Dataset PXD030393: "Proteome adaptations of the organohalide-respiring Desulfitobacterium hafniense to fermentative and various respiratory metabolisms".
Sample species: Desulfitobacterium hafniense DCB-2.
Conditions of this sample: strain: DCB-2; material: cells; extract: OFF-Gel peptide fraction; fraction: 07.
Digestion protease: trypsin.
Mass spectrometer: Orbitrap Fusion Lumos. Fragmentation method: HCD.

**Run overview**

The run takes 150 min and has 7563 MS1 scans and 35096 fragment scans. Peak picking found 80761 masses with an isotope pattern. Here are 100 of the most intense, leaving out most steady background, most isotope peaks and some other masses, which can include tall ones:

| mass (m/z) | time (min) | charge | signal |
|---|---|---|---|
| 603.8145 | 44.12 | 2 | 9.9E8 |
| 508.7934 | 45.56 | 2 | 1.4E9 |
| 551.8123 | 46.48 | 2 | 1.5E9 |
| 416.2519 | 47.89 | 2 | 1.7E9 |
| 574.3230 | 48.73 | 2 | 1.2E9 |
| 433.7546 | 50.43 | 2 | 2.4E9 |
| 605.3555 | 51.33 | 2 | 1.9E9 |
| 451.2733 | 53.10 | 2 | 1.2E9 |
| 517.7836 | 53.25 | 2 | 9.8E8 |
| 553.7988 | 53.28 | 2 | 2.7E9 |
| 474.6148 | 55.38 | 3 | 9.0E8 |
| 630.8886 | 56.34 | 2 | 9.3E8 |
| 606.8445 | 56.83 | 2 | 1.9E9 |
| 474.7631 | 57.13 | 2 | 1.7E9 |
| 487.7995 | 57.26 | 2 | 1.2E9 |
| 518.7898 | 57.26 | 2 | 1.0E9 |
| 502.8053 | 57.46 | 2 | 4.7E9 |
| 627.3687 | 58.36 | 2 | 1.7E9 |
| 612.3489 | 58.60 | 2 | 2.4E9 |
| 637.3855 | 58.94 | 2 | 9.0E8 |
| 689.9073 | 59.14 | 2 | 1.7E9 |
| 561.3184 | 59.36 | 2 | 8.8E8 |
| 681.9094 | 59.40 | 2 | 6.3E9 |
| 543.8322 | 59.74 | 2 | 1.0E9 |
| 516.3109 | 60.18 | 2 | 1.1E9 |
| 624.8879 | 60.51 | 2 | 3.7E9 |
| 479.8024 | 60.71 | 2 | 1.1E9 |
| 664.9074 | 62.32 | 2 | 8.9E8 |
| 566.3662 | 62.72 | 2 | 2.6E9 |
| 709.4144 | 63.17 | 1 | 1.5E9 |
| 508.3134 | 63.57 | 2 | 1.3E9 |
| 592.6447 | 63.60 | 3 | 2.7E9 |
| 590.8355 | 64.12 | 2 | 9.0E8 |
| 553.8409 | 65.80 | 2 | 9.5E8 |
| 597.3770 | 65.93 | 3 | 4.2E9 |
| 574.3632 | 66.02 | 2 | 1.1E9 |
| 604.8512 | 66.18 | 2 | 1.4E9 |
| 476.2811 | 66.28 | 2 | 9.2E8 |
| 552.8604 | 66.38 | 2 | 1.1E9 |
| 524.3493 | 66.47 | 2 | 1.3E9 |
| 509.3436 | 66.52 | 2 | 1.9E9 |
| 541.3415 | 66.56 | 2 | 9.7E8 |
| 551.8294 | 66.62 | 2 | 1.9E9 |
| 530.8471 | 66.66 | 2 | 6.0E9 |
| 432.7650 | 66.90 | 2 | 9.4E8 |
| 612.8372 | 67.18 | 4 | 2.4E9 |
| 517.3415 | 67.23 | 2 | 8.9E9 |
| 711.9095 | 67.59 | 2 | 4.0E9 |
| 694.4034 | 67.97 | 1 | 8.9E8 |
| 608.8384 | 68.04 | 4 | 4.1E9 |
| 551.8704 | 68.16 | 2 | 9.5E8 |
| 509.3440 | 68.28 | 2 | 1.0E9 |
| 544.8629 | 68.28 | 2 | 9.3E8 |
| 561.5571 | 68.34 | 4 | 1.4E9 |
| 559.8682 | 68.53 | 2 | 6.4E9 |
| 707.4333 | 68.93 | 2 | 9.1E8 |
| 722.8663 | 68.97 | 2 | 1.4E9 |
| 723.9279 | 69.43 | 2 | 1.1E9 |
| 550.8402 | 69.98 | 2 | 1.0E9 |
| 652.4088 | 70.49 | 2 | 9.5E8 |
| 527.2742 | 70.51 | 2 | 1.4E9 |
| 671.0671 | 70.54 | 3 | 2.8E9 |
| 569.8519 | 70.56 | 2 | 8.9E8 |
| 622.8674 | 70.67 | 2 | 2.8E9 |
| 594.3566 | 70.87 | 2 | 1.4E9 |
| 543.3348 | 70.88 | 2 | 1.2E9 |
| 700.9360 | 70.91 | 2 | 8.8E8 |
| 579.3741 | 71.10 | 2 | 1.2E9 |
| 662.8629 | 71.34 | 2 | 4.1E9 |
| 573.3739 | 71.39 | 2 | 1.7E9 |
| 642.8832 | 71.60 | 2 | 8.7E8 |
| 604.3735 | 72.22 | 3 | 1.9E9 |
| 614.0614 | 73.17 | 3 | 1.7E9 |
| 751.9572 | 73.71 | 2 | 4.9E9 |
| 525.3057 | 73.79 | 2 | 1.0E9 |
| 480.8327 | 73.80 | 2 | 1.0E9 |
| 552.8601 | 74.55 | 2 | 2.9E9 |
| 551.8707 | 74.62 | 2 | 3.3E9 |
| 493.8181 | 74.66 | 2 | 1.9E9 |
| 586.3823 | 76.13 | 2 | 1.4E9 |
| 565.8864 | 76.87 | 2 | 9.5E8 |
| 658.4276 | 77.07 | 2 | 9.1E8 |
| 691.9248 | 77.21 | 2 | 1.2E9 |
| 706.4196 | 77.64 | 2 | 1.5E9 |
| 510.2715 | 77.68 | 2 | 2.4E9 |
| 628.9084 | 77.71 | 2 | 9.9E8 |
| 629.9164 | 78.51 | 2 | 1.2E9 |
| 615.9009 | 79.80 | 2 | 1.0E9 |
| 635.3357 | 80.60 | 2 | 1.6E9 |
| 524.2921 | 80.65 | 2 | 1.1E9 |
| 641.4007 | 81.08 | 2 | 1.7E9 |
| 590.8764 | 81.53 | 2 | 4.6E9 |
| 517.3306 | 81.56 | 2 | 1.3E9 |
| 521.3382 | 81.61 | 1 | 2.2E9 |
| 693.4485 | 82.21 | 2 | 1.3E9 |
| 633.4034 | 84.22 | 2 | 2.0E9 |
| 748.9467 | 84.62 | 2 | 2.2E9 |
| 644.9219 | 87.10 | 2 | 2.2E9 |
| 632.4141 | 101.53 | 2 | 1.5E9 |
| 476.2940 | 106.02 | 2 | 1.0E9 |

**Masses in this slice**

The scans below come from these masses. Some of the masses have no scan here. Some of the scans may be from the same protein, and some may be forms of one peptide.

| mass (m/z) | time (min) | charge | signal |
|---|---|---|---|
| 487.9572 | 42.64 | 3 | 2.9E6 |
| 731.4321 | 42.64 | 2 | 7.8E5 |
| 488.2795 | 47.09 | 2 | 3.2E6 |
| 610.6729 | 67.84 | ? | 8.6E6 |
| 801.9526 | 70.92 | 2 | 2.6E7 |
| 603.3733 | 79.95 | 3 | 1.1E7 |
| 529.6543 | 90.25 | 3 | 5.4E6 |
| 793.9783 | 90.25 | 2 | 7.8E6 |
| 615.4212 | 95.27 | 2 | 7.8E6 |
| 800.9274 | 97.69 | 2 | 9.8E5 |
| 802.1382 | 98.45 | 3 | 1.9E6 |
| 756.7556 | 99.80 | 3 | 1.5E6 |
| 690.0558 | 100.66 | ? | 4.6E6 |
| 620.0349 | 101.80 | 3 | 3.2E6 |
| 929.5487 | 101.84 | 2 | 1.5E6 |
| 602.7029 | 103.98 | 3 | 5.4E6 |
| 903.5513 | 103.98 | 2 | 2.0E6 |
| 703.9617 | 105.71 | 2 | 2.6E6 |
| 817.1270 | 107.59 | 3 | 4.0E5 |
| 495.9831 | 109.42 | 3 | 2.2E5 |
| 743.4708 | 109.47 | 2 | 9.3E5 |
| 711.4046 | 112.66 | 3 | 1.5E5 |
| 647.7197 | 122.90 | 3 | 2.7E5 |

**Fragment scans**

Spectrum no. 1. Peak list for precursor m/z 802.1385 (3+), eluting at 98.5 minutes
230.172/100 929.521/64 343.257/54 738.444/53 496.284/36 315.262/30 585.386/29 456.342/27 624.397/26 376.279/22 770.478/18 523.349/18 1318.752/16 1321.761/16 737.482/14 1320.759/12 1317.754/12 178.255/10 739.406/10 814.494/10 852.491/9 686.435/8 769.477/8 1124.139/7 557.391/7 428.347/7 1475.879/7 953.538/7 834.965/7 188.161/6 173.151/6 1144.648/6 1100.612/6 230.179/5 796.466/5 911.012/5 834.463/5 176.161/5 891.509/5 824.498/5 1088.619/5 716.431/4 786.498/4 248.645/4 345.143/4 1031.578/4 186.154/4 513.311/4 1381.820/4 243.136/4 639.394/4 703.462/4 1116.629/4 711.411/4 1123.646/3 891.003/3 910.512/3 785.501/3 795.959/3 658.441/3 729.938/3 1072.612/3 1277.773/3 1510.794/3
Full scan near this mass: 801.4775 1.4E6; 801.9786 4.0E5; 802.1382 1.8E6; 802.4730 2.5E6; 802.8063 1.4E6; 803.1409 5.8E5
Labelled peaks: nothing assigned
Candidates: unknown

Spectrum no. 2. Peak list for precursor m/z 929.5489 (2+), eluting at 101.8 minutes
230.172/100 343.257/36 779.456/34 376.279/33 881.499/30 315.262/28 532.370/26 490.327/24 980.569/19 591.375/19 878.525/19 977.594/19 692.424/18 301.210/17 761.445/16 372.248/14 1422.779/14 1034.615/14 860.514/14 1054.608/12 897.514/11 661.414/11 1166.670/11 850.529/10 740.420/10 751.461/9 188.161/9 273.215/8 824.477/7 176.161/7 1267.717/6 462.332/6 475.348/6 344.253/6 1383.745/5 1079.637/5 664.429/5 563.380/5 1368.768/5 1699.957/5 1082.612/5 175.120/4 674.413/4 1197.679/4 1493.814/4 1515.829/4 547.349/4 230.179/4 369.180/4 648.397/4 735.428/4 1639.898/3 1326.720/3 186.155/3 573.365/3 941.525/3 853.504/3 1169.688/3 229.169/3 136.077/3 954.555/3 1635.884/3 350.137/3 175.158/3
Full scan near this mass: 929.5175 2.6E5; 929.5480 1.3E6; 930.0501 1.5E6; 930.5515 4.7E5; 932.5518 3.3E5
Labelled peaks: immonium Y = 136.077, cleaved tag = 230.172, a1 = 315.262, b1 = 343.257, internal GYE = 350.137, y1 = 376.279, a2 = 462.332, y2 = 475.348, b2 = 490.327, y3 = 532.370, a3 = 563.380, b3-H2O = 573.365, b3 = 591.375, y4 = 661.414, a4 = 664.429, b4-H2O = 674.413, b4 = 692.424, a5 = 751.461, b5-H2O = 761.445, b5 = 779.456, y5 = 824.477, a6 = 850.529, b6-H2O = 860.514, b6 = 878.525, y6 = 881.499, b7 = 977.594, y7 = 980.569, b8 = 1034.615, y8 = 1079.637, y9 = 1166.670, a9 = 1169.688, b9 = 1197.679, y10 = 1267.717, b10 = 1326.720, y11 = 1368.768, b11 = 1383.745, y12 = 1515.829
Candidates:
1. [TMT6plex]-LFTTSVVGYEGVK[TMT6plex] (confidence 0.99)
Protein: Hydroxylamine reductase (hcp, B8FWP2)

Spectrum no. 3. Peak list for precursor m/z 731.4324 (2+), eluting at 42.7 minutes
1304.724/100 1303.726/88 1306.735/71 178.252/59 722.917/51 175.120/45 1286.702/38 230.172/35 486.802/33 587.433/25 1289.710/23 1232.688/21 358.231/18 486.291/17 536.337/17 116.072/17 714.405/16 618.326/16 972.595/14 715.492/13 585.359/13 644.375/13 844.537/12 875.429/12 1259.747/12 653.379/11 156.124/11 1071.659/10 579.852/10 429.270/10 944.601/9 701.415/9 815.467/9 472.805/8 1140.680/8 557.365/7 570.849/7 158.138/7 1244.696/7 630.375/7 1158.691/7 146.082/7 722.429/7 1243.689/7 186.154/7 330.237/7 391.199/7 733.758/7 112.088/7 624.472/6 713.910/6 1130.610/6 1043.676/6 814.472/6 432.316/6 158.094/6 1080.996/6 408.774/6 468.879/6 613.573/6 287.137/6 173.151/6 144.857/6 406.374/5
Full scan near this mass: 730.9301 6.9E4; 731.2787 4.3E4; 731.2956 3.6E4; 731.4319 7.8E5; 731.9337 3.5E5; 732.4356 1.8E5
Labelled peaks: immonium R-NH3 = 112.088, y1-NH3 = 158.094, y1 = 175.120, cleaved tag = 230.172, y2-NH3 = 287.137, y3 = 391.199, b4++ = 486.802, b5++ = 536.337, b6-H2O++ = 570.849, b6++ = 579.852, b1 = 587.433, y5 = 618.326, b7++ = 644.375, b2 = 715.492, prec-H2O++ = 722.429, prec-NH3++ = 722.917, b3 = 844.537, y7 = 875.429, a4 = 944.601, b4 = 972.595, a5 = 1043.676, b5 = 1071.659, b6-H2O = 1140.680, b6 = 1158.691
Candidates:
1. [TMT6plex]-K[TMT6plex]QEQVSER (confidence 0.99)
Protein: Pyruvate formate-lyase (Dhaf_1246, B8G188)

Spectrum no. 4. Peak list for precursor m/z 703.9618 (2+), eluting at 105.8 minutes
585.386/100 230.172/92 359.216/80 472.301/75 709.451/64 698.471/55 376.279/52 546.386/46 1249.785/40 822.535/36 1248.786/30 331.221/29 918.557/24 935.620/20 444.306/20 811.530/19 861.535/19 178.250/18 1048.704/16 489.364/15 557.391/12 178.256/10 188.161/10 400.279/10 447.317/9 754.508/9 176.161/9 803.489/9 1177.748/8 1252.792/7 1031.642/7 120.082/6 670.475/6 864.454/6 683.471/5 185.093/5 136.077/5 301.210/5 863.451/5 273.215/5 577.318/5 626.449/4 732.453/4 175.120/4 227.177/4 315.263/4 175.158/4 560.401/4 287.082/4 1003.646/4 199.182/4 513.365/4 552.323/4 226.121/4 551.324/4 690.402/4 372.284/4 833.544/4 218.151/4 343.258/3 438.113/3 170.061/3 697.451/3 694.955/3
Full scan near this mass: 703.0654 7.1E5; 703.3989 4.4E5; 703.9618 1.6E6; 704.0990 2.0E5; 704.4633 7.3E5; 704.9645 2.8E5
Labelled peaks: immonium Y = 136.077, internal LL-CO = 199.182, internal LL = 227.177, cleaved tag = 230.172, a1 = 331.221, b1 = 359.216, y1 = 376.279, a2 = 444.306, b2 = 472.301, y2 = 489.364, y3 = 546.386, a3 = 557.391, b3 = 585.386, a4 = 670.475, prec-H2O++ = 694.955, b4 = 698.471, y4 = 709.451, y5 = 822.535, a5 = 833.544, b5 = 861.535, b6 = 918.557, y6 = 935.620, a7 = 1003.646, b7 = 1031.642, y7 = 1048.704
Candidates:
1. [TMT6plex]-ELLIYGLK[TMT6plex] (confidence 0.99)
Protein: Hydroxylamine reductase (hcp, B8FWP2)

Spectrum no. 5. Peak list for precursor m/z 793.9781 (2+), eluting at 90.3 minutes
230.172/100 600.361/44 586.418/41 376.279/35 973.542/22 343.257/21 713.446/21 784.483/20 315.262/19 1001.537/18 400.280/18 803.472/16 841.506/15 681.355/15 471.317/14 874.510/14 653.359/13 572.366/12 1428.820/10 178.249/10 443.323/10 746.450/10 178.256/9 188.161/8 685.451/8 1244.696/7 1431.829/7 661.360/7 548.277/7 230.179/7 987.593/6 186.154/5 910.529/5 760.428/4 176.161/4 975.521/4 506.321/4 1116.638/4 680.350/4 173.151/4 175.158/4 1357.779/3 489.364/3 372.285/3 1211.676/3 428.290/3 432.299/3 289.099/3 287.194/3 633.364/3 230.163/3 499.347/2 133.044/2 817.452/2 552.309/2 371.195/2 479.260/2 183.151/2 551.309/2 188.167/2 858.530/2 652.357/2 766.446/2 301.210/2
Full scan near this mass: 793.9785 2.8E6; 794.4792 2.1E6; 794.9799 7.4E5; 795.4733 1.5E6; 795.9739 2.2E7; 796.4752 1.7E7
Labelled peaks: immonium C(cam) = 133.044, cleaved tag = 230.172, internal AGC[Carbamidomethyl] = 289.099, a1 = 315.262, b1 = 343.257, internal GAEL = 371.195, a2 = 372.285, y1 = 376.279, b2 = 400.280, a3 = 443.323, b3 = 471.317, y2 = 489.364, a4 = 572.366, y3 = 586.418, b4 = 600.361, a5 = 685.451, b5 = 713.446, y4 = 746.450, b6 = 784.483, y5 = 803.472, b7 = 841.506, y6 = 874.510, a8 = 973.542, y7 = 987.593, b8 = 1001.537, y8 = 1116.638, b10 = 1211.676, y10 = 1244.696
Candidates:
1. [TMT6plex]-LGAELAGC[Carbamidomethyl]PLK[TMT6plex] (confidence 0.99)
Protein: Polyprenyl synthetase (Dhaf_3364, B8G2N2)

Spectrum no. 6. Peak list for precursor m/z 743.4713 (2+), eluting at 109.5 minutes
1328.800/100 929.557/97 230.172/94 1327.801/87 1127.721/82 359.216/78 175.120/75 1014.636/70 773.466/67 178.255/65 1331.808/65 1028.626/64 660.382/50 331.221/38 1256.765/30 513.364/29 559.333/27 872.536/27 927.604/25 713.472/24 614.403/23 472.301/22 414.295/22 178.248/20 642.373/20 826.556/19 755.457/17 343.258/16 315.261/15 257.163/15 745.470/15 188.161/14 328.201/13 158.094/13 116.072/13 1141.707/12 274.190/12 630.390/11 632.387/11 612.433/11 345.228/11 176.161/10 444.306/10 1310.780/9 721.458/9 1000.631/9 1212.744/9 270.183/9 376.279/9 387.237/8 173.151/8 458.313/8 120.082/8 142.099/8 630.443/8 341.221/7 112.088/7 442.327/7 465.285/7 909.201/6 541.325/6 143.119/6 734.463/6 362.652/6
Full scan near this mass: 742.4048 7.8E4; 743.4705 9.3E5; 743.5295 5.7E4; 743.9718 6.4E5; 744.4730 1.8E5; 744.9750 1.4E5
Labelled peaks: immonium R-NH3 = 112.088, y1-NH3 = 158.094, y1 = 175.120, cleaved tag = 230.172, y2-NH3 = 257.163, internal IVG = 270.183, y2 = 274.190, y3-NH3 = 328.201, a1 = 331.221, internal GVIA = 341.221, y3 = 345.228, b1 = 359.216, a2 = 444.306, y4 = 458.313, b2 = 472.301, b3-H2O = 541.325, b3 = 559.333, y6 = 614.403, a4 = 632.387, b4-H2O = 642.373, b4 = 660.382, y7 = 713.472, prec-H2O++ = 734.463, a5 = 745.470, b5-H2O = 755.457, b5 = 773.466, y8 = 826.556, b6 = 872.536, y9 = 927.604, b7 = 929.557, a8 = 1000.631, y10 = 1014.636, b8 = 1028.626, y11 = 1127.721, b9 = 1141.707, b10 = 1212.744
Candidates:
1. [TMT6plex]-ELSTIVGVIAVR (confidence 0.99)
Protein: Major facilitator superfamily MFS_1 (Dhaf_0817, B8FWZ4)

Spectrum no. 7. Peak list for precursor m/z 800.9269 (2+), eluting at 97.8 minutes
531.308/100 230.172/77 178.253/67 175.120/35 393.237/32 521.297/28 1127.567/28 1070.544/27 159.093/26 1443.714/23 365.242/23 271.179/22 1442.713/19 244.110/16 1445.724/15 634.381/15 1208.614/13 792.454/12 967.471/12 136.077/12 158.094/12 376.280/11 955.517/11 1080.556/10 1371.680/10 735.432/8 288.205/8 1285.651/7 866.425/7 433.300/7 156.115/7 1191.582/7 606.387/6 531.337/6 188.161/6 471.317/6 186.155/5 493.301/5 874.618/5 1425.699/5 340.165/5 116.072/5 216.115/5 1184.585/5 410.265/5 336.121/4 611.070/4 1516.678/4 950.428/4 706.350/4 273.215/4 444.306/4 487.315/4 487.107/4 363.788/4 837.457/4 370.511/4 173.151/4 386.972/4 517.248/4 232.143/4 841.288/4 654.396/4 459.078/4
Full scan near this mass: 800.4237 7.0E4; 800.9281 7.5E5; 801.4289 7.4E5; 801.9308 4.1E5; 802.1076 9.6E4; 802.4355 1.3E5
Labelled peaks: immonium Y = 136.077, y1-NH3 = 158.094, immonium W = 159.093, y1 = 175.120, internal GW-CO = 216.115, cleaved tag = 230.172, internal GW = 244.110, y2-NH3 = 271.179, y2 = 288.205, internal GYD = 336.121, a1 = 365.242, b1 = 393.237, a2 = 493.301, b2 = 521.297, y4 = 531.308, a3 = 606.387, b3 = 634.381, b4 = 735.432, b5 = 792.454, y7 = 866.425, b6 = 955.517, y8 = 967.471, b7 = 1070.544, y9 = 1080.556, b8 = 1127.567, y10-NH3 = 1191.582, y10 = 1208.614
Candidates:
1. [TMT6plex]-YQLTGYDGWLR (confidence 0.99)
Protein: Transcriptional regulator, GntR family (Dhaf_2930, B8FYN0)

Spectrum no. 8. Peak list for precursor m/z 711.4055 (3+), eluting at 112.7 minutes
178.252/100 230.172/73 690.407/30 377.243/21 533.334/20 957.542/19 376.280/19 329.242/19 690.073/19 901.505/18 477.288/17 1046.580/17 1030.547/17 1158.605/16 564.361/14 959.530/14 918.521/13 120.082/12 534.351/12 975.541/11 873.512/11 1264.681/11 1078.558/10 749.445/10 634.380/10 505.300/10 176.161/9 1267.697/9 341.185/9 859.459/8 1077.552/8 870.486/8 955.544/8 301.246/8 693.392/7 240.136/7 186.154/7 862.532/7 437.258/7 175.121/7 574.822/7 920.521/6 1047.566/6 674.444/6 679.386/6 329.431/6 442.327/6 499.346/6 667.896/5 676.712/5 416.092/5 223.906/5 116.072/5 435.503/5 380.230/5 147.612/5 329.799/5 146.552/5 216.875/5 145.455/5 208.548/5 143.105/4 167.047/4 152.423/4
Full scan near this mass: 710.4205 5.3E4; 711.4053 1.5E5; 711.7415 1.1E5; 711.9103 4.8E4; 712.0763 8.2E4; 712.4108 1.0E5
Labelled peaks: nothing assigned
Candidates: unknown

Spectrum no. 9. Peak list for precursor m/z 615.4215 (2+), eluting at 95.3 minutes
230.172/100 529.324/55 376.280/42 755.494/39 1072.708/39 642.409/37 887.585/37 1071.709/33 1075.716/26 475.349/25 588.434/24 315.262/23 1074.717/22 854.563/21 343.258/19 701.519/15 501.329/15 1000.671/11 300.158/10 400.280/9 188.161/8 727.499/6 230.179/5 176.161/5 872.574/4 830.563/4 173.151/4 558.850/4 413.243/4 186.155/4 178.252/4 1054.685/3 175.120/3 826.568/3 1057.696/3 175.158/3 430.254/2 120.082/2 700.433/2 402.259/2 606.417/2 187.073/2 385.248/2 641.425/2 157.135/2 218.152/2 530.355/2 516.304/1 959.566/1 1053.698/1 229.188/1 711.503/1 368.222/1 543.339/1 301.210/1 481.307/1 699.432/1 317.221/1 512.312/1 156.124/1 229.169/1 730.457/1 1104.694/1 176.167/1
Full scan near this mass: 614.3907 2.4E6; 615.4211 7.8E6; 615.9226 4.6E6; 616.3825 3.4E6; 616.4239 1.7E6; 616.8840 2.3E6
Labelled peaks: internal GE = 187.073, cleaved tag = 230.172, internal GEI = 300.158, a1 = 315.262, b1 = 343.258, y1 = 376.280, b2 = 400.280, internal GEIL = 413.243, y2 = 475.349, a3 = 501.329, b3 = 529.324, y3 = 588.434, prec-H2O++ = 606.417, b4 = 642.409, y4 = 701.519, a5 = 727.499, b5 = 755.494, a6 = 826.568, y5 = 830.563, b6 = 854.563, y6 = 887.585
Candidates:
1. [TMT6plex]-IGEILVK[TMT6plex] (confidence 0.99)
Protein: GCN5-related N-acetyltransferase (Dhaf_1711, B8FPU3)

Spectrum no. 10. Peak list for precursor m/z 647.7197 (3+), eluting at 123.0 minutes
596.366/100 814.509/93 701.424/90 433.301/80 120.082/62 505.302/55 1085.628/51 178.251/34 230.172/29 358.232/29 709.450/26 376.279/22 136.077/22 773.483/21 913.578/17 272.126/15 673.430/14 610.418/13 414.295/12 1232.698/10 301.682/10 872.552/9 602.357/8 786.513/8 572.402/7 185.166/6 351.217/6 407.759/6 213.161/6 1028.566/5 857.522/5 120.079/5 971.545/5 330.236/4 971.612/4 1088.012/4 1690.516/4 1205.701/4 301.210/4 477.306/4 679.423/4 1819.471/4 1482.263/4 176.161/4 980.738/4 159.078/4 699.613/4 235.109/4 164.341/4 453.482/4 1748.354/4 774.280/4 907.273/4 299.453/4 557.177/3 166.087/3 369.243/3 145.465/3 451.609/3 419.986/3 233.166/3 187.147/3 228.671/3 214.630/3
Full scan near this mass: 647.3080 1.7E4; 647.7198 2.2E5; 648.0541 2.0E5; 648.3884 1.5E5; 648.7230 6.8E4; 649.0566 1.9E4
Labelled peaks: immonium F = 120.082, immonium Y = 136.077, internal VL-CO = 185.166, internal VL = 213.161, cleaved tag = 230.172, internal VGD = 272.126, a1 = 330.236, b1 = 358.232, y1 = 376.279, y2 = 433.301, a2 = 477.306, b2 = 505.302, y3 = 596.366, b3 = 602.357, a4 = 673.430, b4 = 701.424, y4 = 709.450, a5 = 786.513, b5 = 814.509, b6 = 913.578, y6 = 971.545, y7 = 1028.566, b8 = 1085.628, b9 = 1232.698
Candidates:
1. [TMT6plex]-QFPVLVGDFLYGK[TMT6plex] (confidence 0.99)
Protein: Polyprenyl synthetase (Dhaf_3364, B8G2N2)

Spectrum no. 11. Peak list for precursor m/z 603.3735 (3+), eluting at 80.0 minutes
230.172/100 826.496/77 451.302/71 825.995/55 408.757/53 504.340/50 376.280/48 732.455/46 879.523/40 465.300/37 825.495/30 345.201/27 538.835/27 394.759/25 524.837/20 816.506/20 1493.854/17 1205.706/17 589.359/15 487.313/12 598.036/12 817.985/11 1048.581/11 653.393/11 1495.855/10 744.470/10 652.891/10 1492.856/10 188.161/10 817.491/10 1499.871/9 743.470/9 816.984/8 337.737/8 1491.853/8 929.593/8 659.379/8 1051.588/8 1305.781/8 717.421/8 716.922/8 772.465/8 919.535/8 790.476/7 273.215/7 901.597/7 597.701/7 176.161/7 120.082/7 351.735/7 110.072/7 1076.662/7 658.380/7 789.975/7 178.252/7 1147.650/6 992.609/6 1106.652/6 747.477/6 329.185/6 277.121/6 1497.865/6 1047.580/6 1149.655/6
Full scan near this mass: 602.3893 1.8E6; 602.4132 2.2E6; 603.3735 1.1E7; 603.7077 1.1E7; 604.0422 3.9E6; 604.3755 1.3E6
Labelled peaks: immonium F = 120.082, cleaved tag = 230.172, b1 = 345.201, b2++ = 351.735, y1 = 376.280, b3++ = 408.757, b4++ = 465.300, y2-NH3 = 487.313, y2 = 504.340, b5++ = 538.835, prec-NH3+++ = 597.701, prec-NH3+++ isotope = 598.036, b7++ = 652.891, b7++ isotope = 653.393, b8++ = 716.922, b8++ isotope = 717.421, y4 = 732.455, b3 = 816.506, y5 = 879.523, a4 = 901.597, b4 = 929.593, y6 = 992.609, b5 = 1076.662, y7 = 1106.652, b6 = 1205.706
Candidates:
1. [TMT6plex]-DK[TMT6plex]NIFEVQK[TMT6plex] (confidence 0.99)
Protein: Bacterial Pleckstrin homology domain-containing protein (Dhaf_2968, B8FYR8)

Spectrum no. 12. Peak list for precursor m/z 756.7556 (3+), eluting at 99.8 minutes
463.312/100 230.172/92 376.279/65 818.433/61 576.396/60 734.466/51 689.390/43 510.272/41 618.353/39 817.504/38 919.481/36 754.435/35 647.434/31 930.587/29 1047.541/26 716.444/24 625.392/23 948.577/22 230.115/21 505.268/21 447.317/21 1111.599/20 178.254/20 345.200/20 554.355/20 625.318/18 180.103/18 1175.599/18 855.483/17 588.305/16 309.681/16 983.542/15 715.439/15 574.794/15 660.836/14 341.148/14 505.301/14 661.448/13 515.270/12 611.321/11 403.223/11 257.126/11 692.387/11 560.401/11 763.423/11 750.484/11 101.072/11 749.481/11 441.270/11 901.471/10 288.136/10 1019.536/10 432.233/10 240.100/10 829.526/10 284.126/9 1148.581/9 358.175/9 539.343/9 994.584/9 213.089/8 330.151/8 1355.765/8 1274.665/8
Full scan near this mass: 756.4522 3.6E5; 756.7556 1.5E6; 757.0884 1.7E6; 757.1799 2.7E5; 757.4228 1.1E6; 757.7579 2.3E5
Labelled peaks: immonium Q = 101.072, internal TQ = 230.115, cleaved tag = 230.172, internal QQ = 257.126, internal TQQ = 358.175, y1 = 376.279, b2-CH4SO = 441.270, y2 = 463.312, b2 = 505.268, b3-CH4SO = 554.355, y3 = 576.396, b3 = 618.353, b4-CH4SO = 625.392, y4 = 647.434, b4 = 689.390, y5 = 734.466, b5-CH4SO = 754.435, y6-CH4SO = 817.504, b5 = 818.433, b6-CH4SO = 855.483, b6-H2O = 901.471, b6 = 919.481, y7-CH4SO = 930.587, b7-CH4SO = 983.542, y7 = 994.584, b7 = 1047.541, b8-CH4SO = 1111.599, b8 = 1175.599, b9 = 1274.665
Candidates:
1. [TMT6plex]-M[Oxidation]QLAETQQVLM[Oxidation]SAISK[TMT6plex] (confidence 0.99)
Protein: Methyltransferase FkbM family (Dhaf_4174, B8FTU0)

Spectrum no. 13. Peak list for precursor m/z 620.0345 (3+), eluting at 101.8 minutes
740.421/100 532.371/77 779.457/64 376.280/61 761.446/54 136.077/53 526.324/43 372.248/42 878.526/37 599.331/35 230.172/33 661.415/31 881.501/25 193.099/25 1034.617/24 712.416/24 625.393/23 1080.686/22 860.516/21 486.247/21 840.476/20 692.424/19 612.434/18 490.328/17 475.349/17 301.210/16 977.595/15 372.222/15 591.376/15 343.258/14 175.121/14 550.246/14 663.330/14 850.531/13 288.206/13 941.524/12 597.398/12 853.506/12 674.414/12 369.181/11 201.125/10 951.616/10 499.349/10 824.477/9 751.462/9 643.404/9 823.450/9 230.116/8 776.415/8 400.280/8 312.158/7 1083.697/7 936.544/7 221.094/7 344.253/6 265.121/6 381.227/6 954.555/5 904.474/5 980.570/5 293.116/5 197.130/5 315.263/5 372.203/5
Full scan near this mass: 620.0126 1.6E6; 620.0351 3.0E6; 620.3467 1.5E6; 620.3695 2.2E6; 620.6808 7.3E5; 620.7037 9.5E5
The same neutral mass as scan 2, at another charge and at about the same time. Shared peaks include scan 2's b8, y1, y2, y3, y4, y5, y6 and y7.
Labelled peaks: immonium Y = 136.077, internal GY-CO = 193.099, internal GY = 221.094, cleaved tag = 230.172, internal YE-CO = 265.121, internal YE = 293.116, a1 = 315.263, b1 = 343.258, y1 = 376.280, y2 = 475.349, b2 = 490.328, y3 = 532.371, b3 = 591.376, y4-H2O = 643.404, y4 = 661.415, b4-H2O = 674.414, b4 = 692.424, a5 = 751.462, b5-H2O = 761.446, b5 = 779.457, y5 = 824.477, a6 = 850.531, b6-H2O = 860.516, b6 = 878.526, y6 = 881.501, b7 = 977.595, y7 = 980.570, b8 = 1034.617
Candidates:
1. [TMT6plex]-LFTTSVVGYEGVK[TMT6plex] (confidence 0.99)
Protein: Hydroxylamine reductase (hcp, B8FWP2)

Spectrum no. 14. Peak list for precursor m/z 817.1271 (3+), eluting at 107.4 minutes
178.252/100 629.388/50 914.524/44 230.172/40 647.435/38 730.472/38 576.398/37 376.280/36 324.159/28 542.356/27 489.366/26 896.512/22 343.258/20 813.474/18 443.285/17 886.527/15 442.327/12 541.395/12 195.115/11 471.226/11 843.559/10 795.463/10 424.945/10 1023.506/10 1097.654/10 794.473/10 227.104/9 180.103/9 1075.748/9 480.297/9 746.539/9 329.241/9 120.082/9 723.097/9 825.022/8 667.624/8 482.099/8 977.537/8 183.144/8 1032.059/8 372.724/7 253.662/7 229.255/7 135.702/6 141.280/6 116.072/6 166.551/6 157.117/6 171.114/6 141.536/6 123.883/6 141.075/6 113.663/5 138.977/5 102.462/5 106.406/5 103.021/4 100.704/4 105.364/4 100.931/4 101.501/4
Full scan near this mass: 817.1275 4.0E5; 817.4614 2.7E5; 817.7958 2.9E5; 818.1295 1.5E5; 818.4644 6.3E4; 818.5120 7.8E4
Labelled peaks: immonium F = 120.082, cleaved tag = 230.172, internal PPE = 324.159, b1 = 329.241, y1 = 376.280, b2 = 443.285, internal PPEF = 471.226, y2 = 489.366, b3 = 542.356, y3 = 576.398, b4 = 629.388, y4 = 647.435, y5-CH4SO = 730.472, y5 = 794.473, b6-H2O = 795.463, b6 = 813.474, y6-CH4SO = 843.559, a7 = 886.527, b7-H2O = 896.512, b7 = 914.524
Candidates:
1. [TMT6plex]-VNVSPSTPPEFSALM[Oxidation]ASLK[TMT6plex] (confidence 0.99)
Protein: Major facilitator superfamily MFS_1 (Dhaf_0817, B8FWZ4)

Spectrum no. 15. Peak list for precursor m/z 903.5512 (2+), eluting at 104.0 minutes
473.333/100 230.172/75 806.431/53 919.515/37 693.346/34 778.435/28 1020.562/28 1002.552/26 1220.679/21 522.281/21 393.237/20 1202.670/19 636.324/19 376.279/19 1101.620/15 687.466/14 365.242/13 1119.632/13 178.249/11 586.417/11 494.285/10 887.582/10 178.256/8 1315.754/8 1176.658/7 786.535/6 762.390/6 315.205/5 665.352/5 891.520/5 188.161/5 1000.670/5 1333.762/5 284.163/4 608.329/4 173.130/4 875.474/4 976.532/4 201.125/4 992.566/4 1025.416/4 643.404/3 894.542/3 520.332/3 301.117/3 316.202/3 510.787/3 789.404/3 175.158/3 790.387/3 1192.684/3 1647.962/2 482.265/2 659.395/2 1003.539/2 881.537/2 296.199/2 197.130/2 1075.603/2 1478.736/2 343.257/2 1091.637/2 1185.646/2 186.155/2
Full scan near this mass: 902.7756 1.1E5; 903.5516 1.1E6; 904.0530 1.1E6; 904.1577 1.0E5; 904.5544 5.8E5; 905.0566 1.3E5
Labelled peaks: internal TV-CO = 173.130, internal TV = 201.125, cleaved tag = 230.172, internal ENG = 301.117, a1 = 365.242, y1 = 376.279, b1 = 393.237, y2 = 473.333, a2 = 494.285, b2 = 522.281, y3 = 586.417, a3 = 608.329, b3 = 636.324, a4 = 665.352, y4 = 687.466, b4 = 693.346, a5 = 778.435, y5 = 786.535, b5-NH3 = 789.404, b5 = 806.431, y6 = 887.582, a6 = 891.520, prec-H2O++ = 894.542, b6 = 919.515, a7 = 992.566, y7 = 1000.670, b7-H2O = 1002.552, b7-NH3 = 1003.539, b7 = 1020.562, a8 = 1091.637, b8-H2O = 1101.620, b8 = 1119.632, a9 = 1192.684, b9-H2O = 1202.670, b9 = 1220.679, b10-H2O = 1315.754, b10 = 1333.762
Candidates:
1. [TMT6plex]-YENGLLTVTLPK[TMT6plex] (confidence 0.99)
Protein: Heat shock protein Hsp20 (Dhaf_1695, B8FPS7)

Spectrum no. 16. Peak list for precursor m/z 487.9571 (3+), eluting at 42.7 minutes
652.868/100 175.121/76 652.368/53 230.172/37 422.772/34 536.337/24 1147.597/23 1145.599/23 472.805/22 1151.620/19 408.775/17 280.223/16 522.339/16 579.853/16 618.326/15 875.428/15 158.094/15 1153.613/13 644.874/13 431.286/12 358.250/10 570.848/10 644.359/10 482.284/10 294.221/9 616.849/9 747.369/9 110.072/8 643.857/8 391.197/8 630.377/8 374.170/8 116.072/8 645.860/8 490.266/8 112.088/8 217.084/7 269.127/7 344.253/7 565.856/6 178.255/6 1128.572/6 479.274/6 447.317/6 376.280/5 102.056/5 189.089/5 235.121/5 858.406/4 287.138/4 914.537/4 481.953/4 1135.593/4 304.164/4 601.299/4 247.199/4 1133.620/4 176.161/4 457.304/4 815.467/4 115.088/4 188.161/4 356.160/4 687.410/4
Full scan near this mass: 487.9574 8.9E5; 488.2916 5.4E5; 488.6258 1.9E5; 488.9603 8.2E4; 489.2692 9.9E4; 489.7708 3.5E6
The same neutral mass as scan 3, in a different charge state and at about the same time. Recurring here: scan 3's b5++, b6++, y1, y3, y5 and y7.
Labelled peaks: immonium E = 102.056, immonium R-NH3 = 112.088, y1-NH3 = 158.094, y1 = 175.121, cleaved tag = 230.172, y2-NH3 = 287.138, b1++ = 294.221, y2 = 304.164, b2++ = 358.250, y3-NH3 = 374.170, y3 = 391.197, b3++ = 422.772, prec-H2O+++ = 481.953, prec-NH3+++ = 482.284, y4 = 490.266, b5++ = 536.337, b6-H2O++ = 570.848, b6++ = 579.853, y5-NH3 = 601.299, y5 = 618.326, y6 = 747.369, y7-NH3 = 858.406, y7 = 875.428
Candidates:
1. [TMT6plex]-K[TMT6plex]QEQVSER (confidence 0.99)
Protein: Pyruvate formate-lyase (Dhaf_1246, B8G188)

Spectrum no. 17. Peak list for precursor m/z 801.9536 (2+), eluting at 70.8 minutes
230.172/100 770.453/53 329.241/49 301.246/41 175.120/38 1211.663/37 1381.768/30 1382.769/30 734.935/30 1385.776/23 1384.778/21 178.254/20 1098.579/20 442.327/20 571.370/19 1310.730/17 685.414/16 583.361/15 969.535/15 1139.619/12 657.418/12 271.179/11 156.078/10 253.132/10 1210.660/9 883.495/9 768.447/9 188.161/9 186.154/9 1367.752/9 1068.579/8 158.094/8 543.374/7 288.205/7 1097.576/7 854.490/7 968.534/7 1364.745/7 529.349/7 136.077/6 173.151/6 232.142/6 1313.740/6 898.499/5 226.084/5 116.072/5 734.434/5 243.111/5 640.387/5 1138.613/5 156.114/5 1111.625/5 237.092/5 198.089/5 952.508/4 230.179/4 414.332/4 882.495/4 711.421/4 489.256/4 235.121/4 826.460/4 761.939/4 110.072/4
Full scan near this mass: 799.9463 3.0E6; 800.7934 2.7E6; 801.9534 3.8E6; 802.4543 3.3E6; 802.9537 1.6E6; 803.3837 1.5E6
Labelled peaks: y1-NH3 = 158.094, y1 = 175.120, cleaved tag = 230.172, y2-NH3 = 271.179, y2 = 288.205, a1 = 301.246, b1 = 329.241, a2 = 414.332, b2 = 442.327, y5 = 529.349, a3 = 543.374, b3 = 571.370, y6-NH3 = 640.387, a4 = 657.418, b4 = 685.414, b5-CH4SO = 768.447, y8-CH4SO = 854.490, b6-CH4SO = 882.495, y9-CH4SO = 968.534, y10-CH4SO = 1097.576, b9-CH4SO = 1138.613, y11-CH4SO = 1210.660
Candidates:
1. [TMT6plex]-VIENM[Oxidation]NQGAIIR (confidence 0.99)
Protein: Polyprenyl synthetase (Dhaf_3364, B8G2N2)

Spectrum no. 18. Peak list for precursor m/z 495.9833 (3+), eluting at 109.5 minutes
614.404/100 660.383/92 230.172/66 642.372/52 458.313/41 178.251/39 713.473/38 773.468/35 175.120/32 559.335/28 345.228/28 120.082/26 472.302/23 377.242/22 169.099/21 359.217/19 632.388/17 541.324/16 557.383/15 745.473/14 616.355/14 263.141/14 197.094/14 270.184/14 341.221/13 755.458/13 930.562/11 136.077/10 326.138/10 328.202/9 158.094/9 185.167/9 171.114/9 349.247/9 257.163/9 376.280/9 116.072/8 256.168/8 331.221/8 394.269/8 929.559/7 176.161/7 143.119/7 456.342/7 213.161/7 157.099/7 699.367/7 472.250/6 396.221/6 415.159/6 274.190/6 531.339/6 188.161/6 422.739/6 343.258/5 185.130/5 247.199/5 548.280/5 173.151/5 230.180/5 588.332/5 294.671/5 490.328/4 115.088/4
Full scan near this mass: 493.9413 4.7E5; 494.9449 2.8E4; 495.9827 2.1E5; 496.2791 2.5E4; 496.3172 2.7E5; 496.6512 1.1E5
Same neutral mass as scan 6, at another charge and at about the same time. Shared peaks include that scan's b5, b7, y1, y2, y3, y4, y6 and y7.
Labelled peaks: internal AV-CO = 143.119, internal VG = 157.099, y1-NH3 = 158.094, internal AV = 171.114, y1 = 175.120, internal IA = 185.130, internal IV-CO = 185.167, internal IV = 213.161, cleaved tag = 230.172, internal VGV = 256.168, y2-NH3 = 257.163, internal IVG = 270.184, y2 = 274.190, y3-NH3 = 328.202, a1 = 331.221, internal GVIA = 341.221, y3 = 345.228, b1 = 359.217, y4 = 458.313, b2 = 472.302, a3 = 531.339, b3-H2O = 541.324, y5 = 557.383, b3 = 559.335, y6 = 614.404, a4 = 632.388, b4-H2O = 642.372, b4 = 660.383, y7 = 713.473, a5 = 745.473, b5-H2O = 755.458, b5 = 773.468, b7 = 929.559
Candidates:
1. [TMT6plex]-ELSTIVGVIAVR (confidence 0.99)
Protein: Major facilitator superfamily MFS_1 (Dhaf_0817, B8FWZ4)

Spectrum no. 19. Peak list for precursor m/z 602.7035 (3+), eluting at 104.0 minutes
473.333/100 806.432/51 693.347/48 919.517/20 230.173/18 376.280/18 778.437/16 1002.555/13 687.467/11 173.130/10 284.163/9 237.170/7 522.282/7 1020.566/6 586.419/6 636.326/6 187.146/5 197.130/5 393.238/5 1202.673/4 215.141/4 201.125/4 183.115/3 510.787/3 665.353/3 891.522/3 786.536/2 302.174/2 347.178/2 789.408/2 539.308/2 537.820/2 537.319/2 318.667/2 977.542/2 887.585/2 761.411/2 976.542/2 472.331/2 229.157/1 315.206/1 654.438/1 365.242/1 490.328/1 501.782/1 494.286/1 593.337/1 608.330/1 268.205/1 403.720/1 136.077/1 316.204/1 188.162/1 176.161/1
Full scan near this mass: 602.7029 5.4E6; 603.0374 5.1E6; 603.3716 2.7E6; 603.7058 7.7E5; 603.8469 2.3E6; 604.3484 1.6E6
The same neutral mass as scan 15, in a different charge state and at about the same time. The peaks in common include that scan's b6, b7, y1, y2, y3, y4, y5 and y6.
Labelled peaks: immonium Y = 136.077, internal TV-CO = 173.130, internal TV-H2O = 183.115, internal LT-CO = 187.146, internal LT-H2O = 197.130, internal TV = 201.125, internal LT = 215.141, cleaved tag = 230.173, y2++ = 237.170, internal TVT-H2O = 284.163, internal TVT = 302.174, a1 = 365.242, y1 = 376.280, b1 = 393.238, y2 = 473.333, a2 = 494.286, b2 = 522.282, y3 = 586.419, a3 = 608.330, b3 = 636.326, a4 = 665.353, y4 = 687.467, b4 = 693.347, a5 = 778.437, y5 = 786.536, b5-NH3 = 789.408, b5 = 806.432, y6 = 887.585, a6 = 891.522, b6 = 919.517, b7-H2O = 1002.555, b7 = 1020.566, b9-H2O = 1202.673
Candidates:
1. [TMT6plex]-YENGLLTVTLPK[TMT6plex] (confidence 0.99)
Protein: Heat shock protein Hsp20 (Dhaf_1695, B8FPS7)

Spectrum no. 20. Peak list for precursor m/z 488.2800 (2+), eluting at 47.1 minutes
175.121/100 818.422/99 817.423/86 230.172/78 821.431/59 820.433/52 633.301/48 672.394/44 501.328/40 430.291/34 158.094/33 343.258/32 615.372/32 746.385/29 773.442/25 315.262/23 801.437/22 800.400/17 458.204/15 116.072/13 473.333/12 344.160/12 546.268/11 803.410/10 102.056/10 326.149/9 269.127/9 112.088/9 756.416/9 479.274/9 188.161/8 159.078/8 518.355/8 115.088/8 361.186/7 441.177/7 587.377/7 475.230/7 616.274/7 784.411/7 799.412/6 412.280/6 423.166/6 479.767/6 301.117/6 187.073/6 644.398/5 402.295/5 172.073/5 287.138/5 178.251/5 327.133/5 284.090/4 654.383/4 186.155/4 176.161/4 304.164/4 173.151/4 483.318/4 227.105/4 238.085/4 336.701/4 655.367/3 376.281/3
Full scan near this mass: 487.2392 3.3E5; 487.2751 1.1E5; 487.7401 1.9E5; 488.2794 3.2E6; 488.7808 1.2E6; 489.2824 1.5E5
Labelled peaks: immonium E = 102.056, immonium R-NH3 = 112.088, y1-NH3 = 158.094, internal SA = 159.078, internal NG = 172.073, y1 = 175.121, internal GE = 187.073, cleaved tag = 230.172, y2-NH3 = 287.138, internal NGE = 301.117, y2 = 304.164, a1 = 315.262, b1 = 343.258, y3-NH3 = 344.160, y3 = 361.186, a2 = 402.295, b2-H2O = 412.280, b2 = 430.291, y4-NH3 = 458.204, a3 = 473.333, y4 = 475.230, prec-H2O++ = 479.274, prec-NH3++ = 479.767, b3-H2O = 483.318, b3 = 501.328, y5 = 546.268, a4 = 587.377, b4 = 615.372, y6-NH3 = 616.274, y6 = 633.301, a5 = 644.398, b5-H2O = 654.383, b5-NH3 = 655.367, b5 = 672.394, a6 = 773.442, b6-NH3 = 784.411, b6 = 801.437
Candidates:
1. [TMT6plex]-LSANGER (confidence 0.99)
Protein: Nuclease SbcCD subunit D (sbcD, B8FW37)

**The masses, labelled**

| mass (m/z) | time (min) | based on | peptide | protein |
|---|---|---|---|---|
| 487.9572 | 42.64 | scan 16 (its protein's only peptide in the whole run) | [TMT6plex]-K[TMT6plex]QEQVSER | Pyruvate formate-lyase (B8G188) (rests on one peptide) |
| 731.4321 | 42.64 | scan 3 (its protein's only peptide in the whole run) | [TMT6plex]-K[TMT6plex]QEQVSER | Pyruvate formate-lyase (B8G188) (rests on one peptide) |
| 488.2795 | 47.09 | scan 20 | [TMT6plex]-LSANGER | sbcD |
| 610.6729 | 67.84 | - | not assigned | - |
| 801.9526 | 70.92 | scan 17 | [TMT6plex]-VIENM[Oxidation]NQGAIIR | Polyprenyl synthetase (B8G2N2) |
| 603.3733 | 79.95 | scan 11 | [TMT6plex]-DK[TMT6plex]NIFEVQK[TMT6plex] | Bacterial Pleckstrin homology domain-containing protein (B8FYR8) |
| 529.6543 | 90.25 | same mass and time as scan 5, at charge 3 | [TMT6plex]-LGAELAGC[Carbamidomethyl]PLK[TMT6plex] | Polyprenyl synthetase (B8G2N2) |
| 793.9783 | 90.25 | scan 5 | [TMT6plex]-LGAELAGC[Carbamidomethyl]PLK[TMT6plex] | Polyprenyl synthetase (B8G2N2) |
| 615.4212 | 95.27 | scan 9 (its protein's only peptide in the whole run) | [TMT6plex]-IGEILVK[TMT6plex] | GCN5-related N-acetyltransferase (B8FPU3) (rests on one peptide) |
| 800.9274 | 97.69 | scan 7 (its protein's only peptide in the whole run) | [TMT6plex]-YQLTGYDGWLR | Transcriptional regulator, GntR family (B8FYN0) (rests on one peptide) |
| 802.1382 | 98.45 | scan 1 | not assigned | - |
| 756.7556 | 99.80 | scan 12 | [TMT6plex]-M[Oxidation]QLAETQQVLM[Oxidation]SAISK[TMT6plex] | Methyltransferase FkbM family (B8FTU0) |
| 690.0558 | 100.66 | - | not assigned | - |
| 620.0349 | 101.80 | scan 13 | [TMT6plex]-LFTTSVVGYEGVK[TMT6plex] | hcp |
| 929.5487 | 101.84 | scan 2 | [TMT6plex]-LFTTSVVGYEGVK[TMT6plex] | hcp |
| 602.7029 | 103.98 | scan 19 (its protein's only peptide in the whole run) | [TMT6plex]-YENGLLTVTLPK[TMT6plex] | Heat shock protein Hsp20 (B8FPS7) (rests on one peptide) |
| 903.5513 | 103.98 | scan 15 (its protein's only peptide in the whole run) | [TMT6plex]-YENGLLTVTLPK[TMT6plex] | Heat shock protein Hsp20 (B8FPS7) (rests on one peptide) |
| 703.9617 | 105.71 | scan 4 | [TMT6plex]-ELLIYGLK[TMT6plex] | hcp |
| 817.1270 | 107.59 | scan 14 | [TMT6plex]-VNVSPSTPPEFSALM[Oxidation]ASLK[TMT6plex] | Major facilitator superfamily MFS_1 (B8FWZ4) |
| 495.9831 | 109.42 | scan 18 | [TMT6plex]-ELSTIVGVIAVR | Major facilitator superfamily MFS_1 (B8FWZ4) |
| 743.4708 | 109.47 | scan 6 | [TMT6plex]-ELSTIVGVIAVR | Major facilitator superfamily MFS_1 (B8FWZ4) |
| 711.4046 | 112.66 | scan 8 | not assigned | - |
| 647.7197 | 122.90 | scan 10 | [TMT6plex]-QFPVLVGDFLYGK[TMT6plex] | Polyprenyl synthetase (B8G2N2) |

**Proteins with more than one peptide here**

- Scans 2, 4 and 13: 2 peptides of Hydroxylamine reductase (hcp, B8FWP2). These scans cover residues 147-154 and 323-335 of its 549 residues.
- Scans 5, 10 and 17: 3 peptides of Polyprenyl synthetase (Dhaf_3364, B8G2N2). These scans cover residues 96-108, 128-139 and 170-180 of its 251 residues.
- Scans 6, 14 and 18: 2 peptides of Major facilitator superfamily MFS_1 (Dhaf_0817, B8FWZ4). These scans cover residues 195-213 and 218-229 of its 401 residues.